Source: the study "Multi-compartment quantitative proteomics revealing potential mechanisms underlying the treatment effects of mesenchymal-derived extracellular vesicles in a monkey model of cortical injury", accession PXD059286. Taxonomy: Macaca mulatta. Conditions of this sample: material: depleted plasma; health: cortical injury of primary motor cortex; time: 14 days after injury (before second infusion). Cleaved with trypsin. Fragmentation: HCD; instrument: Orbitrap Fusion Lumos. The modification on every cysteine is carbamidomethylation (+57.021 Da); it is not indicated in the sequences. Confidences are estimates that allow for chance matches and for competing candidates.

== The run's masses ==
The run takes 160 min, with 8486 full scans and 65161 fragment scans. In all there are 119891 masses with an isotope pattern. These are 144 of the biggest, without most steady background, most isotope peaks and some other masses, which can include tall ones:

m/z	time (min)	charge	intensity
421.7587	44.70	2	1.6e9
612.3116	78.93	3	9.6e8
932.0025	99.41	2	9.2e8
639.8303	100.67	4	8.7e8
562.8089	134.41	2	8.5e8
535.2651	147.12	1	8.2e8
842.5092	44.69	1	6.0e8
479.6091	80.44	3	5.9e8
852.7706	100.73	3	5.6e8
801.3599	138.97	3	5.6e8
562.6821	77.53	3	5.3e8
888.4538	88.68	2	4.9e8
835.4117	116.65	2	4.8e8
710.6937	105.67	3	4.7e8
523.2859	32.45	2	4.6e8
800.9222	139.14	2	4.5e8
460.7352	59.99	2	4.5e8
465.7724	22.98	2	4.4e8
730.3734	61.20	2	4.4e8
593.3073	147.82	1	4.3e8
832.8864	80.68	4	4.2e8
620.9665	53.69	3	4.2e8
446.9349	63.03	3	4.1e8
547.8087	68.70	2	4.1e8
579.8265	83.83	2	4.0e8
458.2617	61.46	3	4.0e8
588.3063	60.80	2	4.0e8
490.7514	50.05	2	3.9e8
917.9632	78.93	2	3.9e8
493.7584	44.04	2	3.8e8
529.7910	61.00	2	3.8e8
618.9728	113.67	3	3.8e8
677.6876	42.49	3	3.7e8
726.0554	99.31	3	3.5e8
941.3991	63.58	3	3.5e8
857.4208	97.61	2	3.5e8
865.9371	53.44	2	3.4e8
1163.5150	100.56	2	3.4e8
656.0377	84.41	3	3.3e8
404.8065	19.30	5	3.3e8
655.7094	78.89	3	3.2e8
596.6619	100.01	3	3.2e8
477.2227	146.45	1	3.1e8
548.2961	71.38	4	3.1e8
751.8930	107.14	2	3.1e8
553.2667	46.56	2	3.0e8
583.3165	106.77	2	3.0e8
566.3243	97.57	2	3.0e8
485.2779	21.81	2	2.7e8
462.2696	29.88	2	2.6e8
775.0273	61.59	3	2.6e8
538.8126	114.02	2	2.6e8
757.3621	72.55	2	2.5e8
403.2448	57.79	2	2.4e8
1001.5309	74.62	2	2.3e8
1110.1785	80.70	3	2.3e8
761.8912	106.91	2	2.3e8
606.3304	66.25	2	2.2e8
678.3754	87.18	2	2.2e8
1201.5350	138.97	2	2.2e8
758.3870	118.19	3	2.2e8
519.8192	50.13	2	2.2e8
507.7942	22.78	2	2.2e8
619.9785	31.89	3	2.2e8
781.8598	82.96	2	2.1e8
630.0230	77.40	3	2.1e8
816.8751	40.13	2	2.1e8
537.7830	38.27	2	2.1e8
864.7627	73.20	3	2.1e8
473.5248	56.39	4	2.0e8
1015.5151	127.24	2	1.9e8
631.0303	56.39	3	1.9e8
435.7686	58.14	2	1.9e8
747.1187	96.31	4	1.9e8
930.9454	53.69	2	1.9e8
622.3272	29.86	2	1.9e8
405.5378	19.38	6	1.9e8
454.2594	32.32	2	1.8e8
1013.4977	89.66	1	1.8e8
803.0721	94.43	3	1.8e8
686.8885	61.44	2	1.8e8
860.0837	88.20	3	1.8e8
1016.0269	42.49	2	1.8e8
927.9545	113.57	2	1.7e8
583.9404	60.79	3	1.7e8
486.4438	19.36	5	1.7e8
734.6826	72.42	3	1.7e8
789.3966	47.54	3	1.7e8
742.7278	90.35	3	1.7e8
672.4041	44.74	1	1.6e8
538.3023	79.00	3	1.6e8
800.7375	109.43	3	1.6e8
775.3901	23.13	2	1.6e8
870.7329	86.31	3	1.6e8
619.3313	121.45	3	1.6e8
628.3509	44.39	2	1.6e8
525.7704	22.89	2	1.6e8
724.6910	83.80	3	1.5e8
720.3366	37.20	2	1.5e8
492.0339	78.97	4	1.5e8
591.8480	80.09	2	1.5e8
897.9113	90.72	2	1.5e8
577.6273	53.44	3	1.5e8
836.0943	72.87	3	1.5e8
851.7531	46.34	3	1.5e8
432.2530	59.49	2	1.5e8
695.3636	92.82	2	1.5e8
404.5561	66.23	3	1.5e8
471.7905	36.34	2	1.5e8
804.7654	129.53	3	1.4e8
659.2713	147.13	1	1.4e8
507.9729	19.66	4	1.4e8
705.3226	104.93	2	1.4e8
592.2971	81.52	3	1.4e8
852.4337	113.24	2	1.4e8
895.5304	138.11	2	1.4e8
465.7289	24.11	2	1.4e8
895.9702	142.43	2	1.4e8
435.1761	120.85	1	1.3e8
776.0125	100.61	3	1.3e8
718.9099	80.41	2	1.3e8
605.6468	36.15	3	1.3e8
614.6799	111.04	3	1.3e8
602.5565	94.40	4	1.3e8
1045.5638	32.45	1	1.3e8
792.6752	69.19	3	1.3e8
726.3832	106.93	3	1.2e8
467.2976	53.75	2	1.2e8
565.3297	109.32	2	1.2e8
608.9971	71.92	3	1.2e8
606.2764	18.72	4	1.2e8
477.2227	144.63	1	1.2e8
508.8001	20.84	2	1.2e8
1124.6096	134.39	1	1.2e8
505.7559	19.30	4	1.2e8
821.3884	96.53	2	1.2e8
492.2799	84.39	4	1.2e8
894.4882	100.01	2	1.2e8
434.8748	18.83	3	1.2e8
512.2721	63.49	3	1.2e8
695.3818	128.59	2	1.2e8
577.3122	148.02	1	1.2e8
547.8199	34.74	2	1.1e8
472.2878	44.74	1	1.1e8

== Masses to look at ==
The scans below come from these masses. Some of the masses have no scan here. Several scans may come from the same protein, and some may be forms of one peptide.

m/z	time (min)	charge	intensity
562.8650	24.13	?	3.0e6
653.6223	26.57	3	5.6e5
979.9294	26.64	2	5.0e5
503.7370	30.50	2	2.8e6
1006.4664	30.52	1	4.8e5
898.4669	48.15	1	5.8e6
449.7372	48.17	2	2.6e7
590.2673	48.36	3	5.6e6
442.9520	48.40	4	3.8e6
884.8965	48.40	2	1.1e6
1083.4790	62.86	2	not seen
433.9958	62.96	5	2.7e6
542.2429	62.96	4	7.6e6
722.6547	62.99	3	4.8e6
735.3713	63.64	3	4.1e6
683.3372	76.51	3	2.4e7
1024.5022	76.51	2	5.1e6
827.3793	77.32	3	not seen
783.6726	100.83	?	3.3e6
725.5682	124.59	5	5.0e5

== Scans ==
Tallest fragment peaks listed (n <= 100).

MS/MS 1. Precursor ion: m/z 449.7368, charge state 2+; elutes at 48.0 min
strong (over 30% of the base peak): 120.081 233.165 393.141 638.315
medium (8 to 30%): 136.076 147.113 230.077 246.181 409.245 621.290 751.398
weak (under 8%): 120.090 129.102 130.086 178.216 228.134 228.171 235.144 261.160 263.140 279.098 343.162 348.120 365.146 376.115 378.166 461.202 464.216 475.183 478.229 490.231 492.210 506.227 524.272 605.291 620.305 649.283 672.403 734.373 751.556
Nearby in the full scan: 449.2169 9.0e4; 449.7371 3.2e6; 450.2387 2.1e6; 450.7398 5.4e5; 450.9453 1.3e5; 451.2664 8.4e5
Marked peaks:
147.113,y1
246.181,y2
409.245,y3
524.272,y4
638.315,y5
751.398,y6
261.160,b2
490.231,b4
129.102,y1-H2O
130.086,y1-NH3
228.171,y2-H2O
620.305,y5-H2O
621.290,y5-NH3
734.373,y6-NH3
233.165,a2
228.134,internal IN
230.077,internal ND
235.144,internal YV-CO
263.140,internal YV
279.098,internal DY
343.162,internal IND
378.166,internal DYV
393.141,internal NDY
492.210,internal NDYV
506.227,internal INDY
120.081,immonium F
136.076,immonium Y
Peptide: FINDYVK
Chance of being right: 0.99
Source protein: Serpin family A member 3 (SERPINA3, F6SL92)

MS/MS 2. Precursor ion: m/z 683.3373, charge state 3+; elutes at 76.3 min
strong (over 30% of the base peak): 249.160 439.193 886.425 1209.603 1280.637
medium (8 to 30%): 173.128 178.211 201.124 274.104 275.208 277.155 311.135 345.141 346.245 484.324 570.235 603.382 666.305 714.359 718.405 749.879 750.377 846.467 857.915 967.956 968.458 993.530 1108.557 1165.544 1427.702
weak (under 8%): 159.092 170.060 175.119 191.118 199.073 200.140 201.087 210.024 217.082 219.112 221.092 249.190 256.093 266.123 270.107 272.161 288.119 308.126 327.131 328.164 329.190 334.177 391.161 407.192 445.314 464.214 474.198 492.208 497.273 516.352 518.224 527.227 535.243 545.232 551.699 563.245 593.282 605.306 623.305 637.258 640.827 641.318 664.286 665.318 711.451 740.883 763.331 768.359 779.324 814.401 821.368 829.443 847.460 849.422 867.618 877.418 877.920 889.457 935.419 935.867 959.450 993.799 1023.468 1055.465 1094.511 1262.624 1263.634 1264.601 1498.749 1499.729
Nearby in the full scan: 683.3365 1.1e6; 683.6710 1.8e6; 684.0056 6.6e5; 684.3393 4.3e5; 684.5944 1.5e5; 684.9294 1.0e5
Marked peaks:
275.208,y2
346.245,y3
445.314,y4
516.352,y5
603.382,y6
718.405,y7
846.467,y8
993.530,y9
497.273,y9 2+
1108.557,y10
1209.603,y11
605.306,y11 2+
1280.637,y12
640.827,y12 2+
1427.702,y13
714.359,y13 2+
1498.749,y14
749.879,y14 2+
814.401,y15 2+
857.915,y16 2+
886.425,y17 2+
967.956,y18 2+
277.155,b2
334.177,b3
768.359,b7
1055.465,b10
829.443,y8-NH3
1262.624,y12-H2O
1263.634,y12-NH3
740.883,y14-H2O 2+
877.418,y17-H2O 2+
877.920,y17-NH3 2+
959.450,y18-NH3 2+
821.368,b8-H2O
249.160,a2
191.118,internal AF-CO
200.140,internal AK
201.087,internal EA
217.082,internal SE
219.112,internal AF
221.092,internal YG
256.093,internal GSE-H2O
270.107,internal SEA-H2O
274.104,internal GSE
288.119,internal SEA
308.126,internal YGS
345.141,internal GSEA
391.161,internal DFQ
492.208,internal TDFQ
750.377,y14 2+ M+1
968.458,y18 2+ M+1
Peptide: LYGSEAFATDFQDSAVAKK
Chance of being right: 0.99
Source protein: Serpin family A member 3 (SERPINA3, F6SL92)

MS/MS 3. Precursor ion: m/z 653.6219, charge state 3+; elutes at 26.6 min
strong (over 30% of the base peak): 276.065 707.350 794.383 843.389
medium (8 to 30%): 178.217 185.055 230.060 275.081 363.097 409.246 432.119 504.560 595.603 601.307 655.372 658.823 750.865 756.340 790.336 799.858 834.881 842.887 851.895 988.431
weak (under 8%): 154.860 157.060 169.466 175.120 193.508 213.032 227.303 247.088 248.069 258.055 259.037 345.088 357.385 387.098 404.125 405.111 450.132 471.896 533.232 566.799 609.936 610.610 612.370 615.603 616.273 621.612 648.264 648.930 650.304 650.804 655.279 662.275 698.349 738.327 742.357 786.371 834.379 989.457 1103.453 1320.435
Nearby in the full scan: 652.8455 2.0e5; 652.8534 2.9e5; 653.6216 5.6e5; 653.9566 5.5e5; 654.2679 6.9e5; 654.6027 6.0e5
Marked peaks:
175.120,y1
533.232,y4
662.275,y5
790.336,y6
988.431,y8
616.273,y10 2+
842.887,y14 2+
275.081,b2
834.379,y14-NH3 2+
258.055,b2-NH3
247.088,a2
834.881,y14-NH3 2+ M+1
Peptide: NCPLDKENPTQEDQDR
Chance of being right: 0.90
Source protein: Serpin family A member 3 (SERPINA3, F6SL92)

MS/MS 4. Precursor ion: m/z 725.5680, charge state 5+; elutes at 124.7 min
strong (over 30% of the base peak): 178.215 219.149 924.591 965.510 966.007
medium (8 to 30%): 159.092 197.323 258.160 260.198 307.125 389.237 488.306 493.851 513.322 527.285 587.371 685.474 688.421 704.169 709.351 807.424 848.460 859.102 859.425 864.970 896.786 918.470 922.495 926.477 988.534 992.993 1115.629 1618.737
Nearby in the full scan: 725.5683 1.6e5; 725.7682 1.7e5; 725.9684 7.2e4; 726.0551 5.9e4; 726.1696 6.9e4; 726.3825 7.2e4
Marked peaks:
260.198,y2
389.237,y3
488.306,y4
587.371,y5
688.421,y6
848.460,y7
992.993,y16 2+
513.322,b4
859.102,b21 3+
896.786,b22 3+
918.470,y8-NH3
258.160,a2
159.092,immonium W
Peptide: WVKVPMMSLQHVTTPYFRDEELSCTVVELK isolated at M+1
Chance of being right: 0.90
Source protein: Serpin family A member 3 (SERPINA3, F6SL92)

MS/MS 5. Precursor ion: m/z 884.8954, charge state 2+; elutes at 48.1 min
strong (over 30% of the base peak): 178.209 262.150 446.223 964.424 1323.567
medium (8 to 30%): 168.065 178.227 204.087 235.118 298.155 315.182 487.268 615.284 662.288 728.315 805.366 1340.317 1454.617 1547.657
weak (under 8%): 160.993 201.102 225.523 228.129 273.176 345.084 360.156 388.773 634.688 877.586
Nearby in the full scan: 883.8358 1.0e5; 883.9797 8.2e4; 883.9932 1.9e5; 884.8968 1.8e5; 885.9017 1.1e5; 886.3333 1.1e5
Marked peaks:
262.150,y2
615.284,y5
964.424,y8
1323.567,y11
662.288,y11 2+
1454.617,y12
315.182,b2
446.223,b3
805.366,b6
360.156,y3-NH3
298.155,b2-NH3
235.118,internal PH
Peptide: WKMPFDPHDTHDSR
Chance of being right: 0.90
Source protein: Serpin family A member 3 (SERPINA3, F6SL92)

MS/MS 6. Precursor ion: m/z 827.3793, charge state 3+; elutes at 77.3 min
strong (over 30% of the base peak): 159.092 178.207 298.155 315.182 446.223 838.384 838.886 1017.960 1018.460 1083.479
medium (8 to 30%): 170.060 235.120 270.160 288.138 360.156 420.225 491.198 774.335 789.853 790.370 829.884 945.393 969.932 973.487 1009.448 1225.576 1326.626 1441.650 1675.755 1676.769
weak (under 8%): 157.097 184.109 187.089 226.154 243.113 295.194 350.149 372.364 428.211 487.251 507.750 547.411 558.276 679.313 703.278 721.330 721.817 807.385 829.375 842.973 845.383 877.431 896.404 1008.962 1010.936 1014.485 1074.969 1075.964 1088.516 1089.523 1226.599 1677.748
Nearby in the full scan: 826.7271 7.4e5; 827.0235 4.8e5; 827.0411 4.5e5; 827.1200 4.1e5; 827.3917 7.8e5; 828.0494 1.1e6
Against scan 5, this peptide measures about 711.34 Da heavier. The peaks in common include scan 5's b2 and b3. Moved by the same mass, divided by the ion's charge: that scan's y2 to 973.487 (y7 here), y5 to 1326.626 (y10 here), y8 to 1675.755 (y13 here), y11 2+ to 1017.960 (y16 2+ here).
Marked peaks:
420.225,y3
973.487,y7
487.251,y7 2+
1088.516,y8
1225.576,y9
1326.626,y10
1441.650,y11
721.330,y11 2+
789.853,y12 2+
1675.755,y13
838.384,y13 2+
1017.960,y16 2+
1083.479,y17 2+
315.182,b2
446.223,b3
829.375,y13-H2O 2+
1008.962,y16-H2O 2+
1009.448,y16-NH3 2+
1074.969,y17-NH3 2+
298.155,b2-NH3
428.211,b3-H2O
235.120,internal PH
350.149,internal YW
360.156,internal PFD
491.198,internal MPFD
703.278,internal PHDTHD
159.092,immonium W
838.886,y13 2+ M+1
1018.460,y16 2+ M+1
1089.523,y8 M+1
1676.769,y13 M+1
Peptide: WKMPFDPHDTHDSRFYWSK
Chance of being right: 0.99
Source protein: Serpin family A member 3 (SERPINA3, F6SL92)

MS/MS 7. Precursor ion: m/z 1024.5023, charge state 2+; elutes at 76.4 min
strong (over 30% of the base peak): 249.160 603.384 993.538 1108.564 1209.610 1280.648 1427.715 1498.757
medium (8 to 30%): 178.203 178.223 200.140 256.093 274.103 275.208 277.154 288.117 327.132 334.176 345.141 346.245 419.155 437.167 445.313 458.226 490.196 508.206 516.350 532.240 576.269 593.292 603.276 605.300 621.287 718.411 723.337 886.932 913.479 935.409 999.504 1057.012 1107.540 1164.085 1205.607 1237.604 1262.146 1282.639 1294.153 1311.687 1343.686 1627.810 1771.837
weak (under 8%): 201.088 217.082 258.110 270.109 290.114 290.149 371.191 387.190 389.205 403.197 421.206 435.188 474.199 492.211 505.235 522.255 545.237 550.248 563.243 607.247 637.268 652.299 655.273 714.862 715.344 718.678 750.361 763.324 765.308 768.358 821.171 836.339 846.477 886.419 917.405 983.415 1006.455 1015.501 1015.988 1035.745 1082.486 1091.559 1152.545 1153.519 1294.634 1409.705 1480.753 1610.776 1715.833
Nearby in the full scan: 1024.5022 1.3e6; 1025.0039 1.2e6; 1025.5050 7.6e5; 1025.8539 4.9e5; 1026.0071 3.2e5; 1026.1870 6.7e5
Same neutral mass as scan 2, at another charge and at about the same time. Shared peaks include that scan's y8, y9, y10, y11, y12, y13, y14 and y17 2+.
Marked peaks:
275.208,y2
346.245,y3
445.313,y4
516.350,y5
603.384,y6
718.411,y7
846.477,y8
993.538,y9
1108.564,y10
1209.610,y11
1280.648,y12
1427.715,y13
1498.757,y14
1627.810,y15
1771.837,y17
886.419,y17 2+
277.154,b2
334.176,b3
421.206,b4
550.248,b5
621.287,b6
768.358,b7
1409.705,y13-H2O
1480.753,y14-H2O
1610.776,y15-NH3
403.197,b4-H2O
532.240,b5-H2O
603.276,b6-H2O
249.160,a2
522.255,a5
593.292,a6
1015.501,precursor-H2O 2+
1015.988,precursor-NH3 2+
200.140,internal AK
201.088,internal EA
217.082,internal SE
256.093,internal GSE-H2O
270.109,internal SEA-H2O
274.103,internal GSE
288.117,internal SEA
290.149,internal AFA
345.141,internal GSEA
435.188,internal SEAF
437.167,internal YGSE
492.211,internal TDFQ
Peptide: LYGSEAFATDFQDSAVAKK
Chance of being right: 0.99
Source protein: Serpin family A member 3 (SERPINA3, F6SL92)

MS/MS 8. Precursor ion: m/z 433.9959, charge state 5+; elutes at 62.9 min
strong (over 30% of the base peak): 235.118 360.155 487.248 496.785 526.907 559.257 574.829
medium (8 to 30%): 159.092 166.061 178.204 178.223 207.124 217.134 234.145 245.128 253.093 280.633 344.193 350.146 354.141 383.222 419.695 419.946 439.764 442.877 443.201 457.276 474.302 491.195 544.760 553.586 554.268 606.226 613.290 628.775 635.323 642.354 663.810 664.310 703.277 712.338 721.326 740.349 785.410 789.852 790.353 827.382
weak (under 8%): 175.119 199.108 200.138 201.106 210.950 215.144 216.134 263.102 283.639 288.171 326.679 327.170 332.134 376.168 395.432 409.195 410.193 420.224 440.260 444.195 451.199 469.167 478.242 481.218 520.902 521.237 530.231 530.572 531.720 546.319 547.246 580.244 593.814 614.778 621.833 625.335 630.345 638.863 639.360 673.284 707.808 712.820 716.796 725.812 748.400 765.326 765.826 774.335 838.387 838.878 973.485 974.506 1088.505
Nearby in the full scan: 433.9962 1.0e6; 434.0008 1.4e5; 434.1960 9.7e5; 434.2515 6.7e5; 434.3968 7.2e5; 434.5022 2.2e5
Against scan 6, the neutral mass is about 314.17 Da lighter. Shared peaks include that scan's y3, y7, y7 2+, y8, y11 2+, y12 2+ and y13 2+.
Marked peaks:
234.145,y2
420.224,y3
973.485,y7
487.248,y7 2+
1088.505,y8
544.760,y8 2+
613.290,y9 2+
409.195,y9 3+
663.810,y10 2+
442.877,y10 3+
721.326,y11 2+
481.218,y11 3+
789.852,y12 2+
526.907,y12 3+
838.387,y13 2+
559.257,y13 3+
376.168,b3
491.195,b4
360.155,b9 3+
216.134,y2-H2O
712.338,y5-H2O
478.242,y7-H2O 2+
712.820,y11-NH3 2+
201.106,a2
207.124,internal PH-CO
217.134,internal PF-CO
235.118,internal PH
245.128,internal PF
253.093,internal HD
263.102,internal FD
350.146,internal YW
354.141,internal HDT
469.167,internal DTHD
554.268,internal SRFY
703.277,internal PHDTHD
159.092,immonium W
664.310,y10 2+ M+1
790.353,y12 2+ M+1
Peptide: MPFDPHDTHDSRFYWSK
Chance of being right: 0.99
Source protein: Serpin family A member 3 (SERPINA3, F6SL92)

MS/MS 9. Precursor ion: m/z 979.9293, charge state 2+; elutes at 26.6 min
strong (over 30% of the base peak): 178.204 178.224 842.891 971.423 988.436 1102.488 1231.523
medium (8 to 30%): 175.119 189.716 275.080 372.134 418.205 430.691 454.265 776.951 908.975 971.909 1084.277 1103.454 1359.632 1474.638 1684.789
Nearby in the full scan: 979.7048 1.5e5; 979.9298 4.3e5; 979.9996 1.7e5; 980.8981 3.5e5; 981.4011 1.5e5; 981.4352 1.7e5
The same neutral mass as scan 3, at another charge and at about the same time. Recurring here: that scan's b2, y1, y8 and y14 2+.
Marked peaks:
175.119,y1
418.205,y3
988.436,y8
1102.488,y9
1231.523,y10
1359.632,y11
1474.638,y12
1684.789,y14
842.891,y14 2+
275.080,b2
372.134,b3
971.423,b8
454.265,internal PLDK
Peptide: NCPLDKENPTQEDQDR
Chance of being right: 0.99
Source protein: Serpin family A member 3 (SERPINA3, F6SL92)

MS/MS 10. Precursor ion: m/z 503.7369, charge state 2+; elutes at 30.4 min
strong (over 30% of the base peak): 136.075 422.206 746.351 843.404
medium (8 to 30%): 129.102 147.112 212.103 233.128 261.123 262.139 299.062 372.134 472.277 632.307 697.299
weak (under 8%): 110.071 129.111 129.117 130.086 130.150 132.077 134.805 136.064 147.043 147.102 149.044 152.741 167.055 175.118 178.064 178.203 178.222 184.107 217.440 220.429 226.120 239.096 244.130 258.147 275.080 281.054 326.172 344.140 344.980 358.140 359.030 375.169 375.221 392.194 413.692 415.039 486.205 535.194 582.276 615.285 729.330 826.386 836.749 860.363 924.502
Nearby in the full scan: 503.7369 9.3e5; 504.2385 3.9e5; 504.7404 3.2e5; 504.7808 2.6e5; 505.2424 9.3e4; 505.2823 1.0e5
Marked peaks:
147.112,y1
262.139,y2
375.221,y3
472.277,y4
632.307,y5
746.351,y6
843.404,y7
422.206,y7 2+
261.123,b2
375.169,b3
535.194,b4
860.363,b7
129.102,y1-H2O
130.086,y1-NH3
244.130,y2-H2O
615.285,y5-NH3
729.330,y6-NH3
826.386,y7-NH3
413.692,y7-NH3 2+
358.140,b3-NH3
233.128,a2
184.107,internal PN-CO
212.103,internal PN
275.080,internal NC
326.172,internal PLD
372.134,internal PNC
486.205,internal CPLD
697.299,internal PNCPLD
136.075,immonium Y
Peptide: YPNCPLDK
Chance of being right: 0.99
Source protein: Serpin family A member 3 (SERPINA3, F6SL92)

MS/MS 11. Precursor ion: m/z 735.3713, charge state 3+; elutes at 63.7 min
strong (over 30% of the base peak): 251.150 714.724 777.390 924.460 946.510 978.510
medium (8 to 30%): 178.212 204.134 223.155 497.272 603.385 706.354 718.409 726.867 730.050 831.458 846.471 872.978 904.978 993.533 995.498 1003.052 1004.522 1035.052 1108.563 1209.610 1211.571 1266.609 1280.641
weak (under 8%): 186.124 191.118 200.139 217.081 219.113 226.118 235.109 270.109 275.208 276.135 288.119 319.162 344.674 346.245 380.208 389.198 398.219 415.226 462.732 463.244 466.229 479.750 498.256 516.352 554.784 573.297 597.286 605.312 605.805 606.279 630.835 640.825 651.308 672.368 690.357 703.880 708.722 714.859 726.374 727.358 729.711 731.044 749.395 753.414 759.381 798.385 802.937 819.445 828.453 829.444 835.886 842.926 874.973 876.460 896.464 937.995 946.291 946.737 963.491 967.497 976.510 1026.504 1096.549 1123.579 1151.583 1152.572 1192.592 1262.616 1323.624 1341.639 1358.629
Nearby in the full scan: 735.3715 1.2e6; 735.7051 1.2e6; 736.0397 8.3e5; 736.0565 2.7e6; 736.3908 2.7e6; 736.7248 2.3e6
Compared with scan 2, this peptide measures about 156.10 Da heavier. Recurring here: scan 2's y8, y9, y9 2+, y10, y11, y11 2+, y12 and y12 2+. Shifted by that mass: that scan's b7 to 924.460 (b8 here), b10 to 1211.571 (b11 here).
Marked peaks:
275.208,y2
346.245,y3
516.352,y5
603.385,y6
718.409,y7
846.471,y8
993.533,y9
497.272,y9 2+
1108.563,y10
554.784,y10 2+
1209.610,y11
605.312,y11 2+
1280.641,y12
640.825,y12 2+
706.354,b6
777.390,b7
389.198,b7 2+
924.460,b8
462.732,b8 2+
995.498,b9
498.256,b9 2+
1096.549,b10
1211.571,b11
606.279,b11 2+
1358.629,b12
828.453,y8-H2O
829.444,y8-NH3
415.226,y8-NH3 2+
976.510,y9-NH3
1192.592,y11-NH3
1262.616,y12-H2O
344.674,b6-H2O 2+
759.381,b7-H2O
597.286,b11-H2O 2+
835.886,b15-H2O 2+
749.395,a7
896.464,a8
967.497,a9
270.109,internal SEA-H2O
288.119,internal SEA
Peptide: RLYGSEAFATDFQDSAVAKK
Chance of being right: 0.99
Source protein: Serpin family A member 3 (SERPINA3, F6SL92)

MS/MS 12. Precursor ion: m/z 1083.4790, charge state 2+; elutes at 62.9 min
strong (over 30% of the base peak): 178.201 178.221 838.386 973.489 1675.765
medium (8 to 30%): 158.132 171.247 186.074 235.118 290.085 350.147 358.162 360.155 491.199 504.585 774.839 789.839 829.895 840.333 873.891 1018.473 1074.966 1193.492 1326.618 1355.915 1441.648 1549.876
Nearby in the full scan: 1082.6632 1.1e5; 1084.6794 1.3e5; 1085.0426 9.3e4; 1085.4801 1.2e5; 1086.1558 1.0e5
Same neutral mass as scan 8, at another charge and at about the same time. Shared peaks include scan 8's b4, y7 and y13 2+.
Marked peaks:
973.489,y7
1326.618,y10
1441.648,y11
1675.765,y13
838.386,y13 2+
491.199,b4
840.333,b7
358.162,b3-H2O
1074.966,precursor-NH3 2+
235.118,internal PH
350.147,internal DPH
360.155,internal PFD
Peptide: MPFDPHDTHDSRFYWSK
Chance of being right: 0.90
Source protein: Serpin family A member 3 (SERPINA3, F6SL92)

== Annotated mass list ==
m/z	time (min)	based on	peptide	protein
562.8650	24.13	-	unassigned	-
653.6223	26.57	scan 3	NCPLDKENPTQEDQDR	SERPINA3
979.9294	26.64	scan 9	NCPLDKENPTQEDQDR	SERPINA3
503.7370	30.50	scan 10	YPNCPLDK	SERPINA3
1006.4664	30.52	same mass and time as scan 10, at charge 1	YPNCPLDK	SERPINA3
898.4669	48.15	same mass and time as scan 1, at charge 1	FINDYVK	SERPINA3
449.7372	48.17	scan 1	FINDYVK	SERPINA3
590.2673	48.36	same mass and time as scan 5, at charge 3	WKMPFDPHDTHDSR	SERPINA3
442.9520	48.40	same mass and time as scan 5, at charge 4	WKMPFDPHDTHDSR	SERPINA3
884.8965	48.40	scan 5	WKMPFDPHDTHDSR	SERPINA3
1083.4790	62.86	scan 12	MPFDPHDTHDSRFYWSK	SERPINA3
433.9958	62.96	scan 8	MPFDPHDTHDSRFYWSK	SERPINA3
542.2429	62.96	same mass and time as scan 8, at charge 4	MPFDPHDTHDSRFYWSK	SERPINA3
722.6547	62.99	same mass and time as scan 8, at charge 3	MPFDPHDTHDSRFYWSK	SERPINA3
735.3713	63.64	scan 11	RLYGSEAFATDFQDSAVAKK	SERPINA3
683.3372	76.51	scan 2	LYGSEAFATDFQDSAVAKK	SERPINA3
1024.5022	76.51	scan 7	LYGSEAFATDFQDSAVAKK	SERPINA3
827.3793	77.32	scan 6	WKMPFDPHDTHDSRFYWSK	SERPINA3
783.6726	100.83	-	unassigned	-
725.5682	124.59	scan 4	WVKVPMMSLQHVTTPYFRDEELSCTVVELK isolated at M+1	SERPINA3

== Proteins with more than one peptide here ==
- Scans 1, 2, 3, 4, 5, 6, 7, 8, 9, 10, 11 and 12: 9 peptides of Serpin family A member 3 (SERPINA3, F6SL92). These scans cover residues 24-41, 159-185, 217-235 and 238-267 of its 423 residues.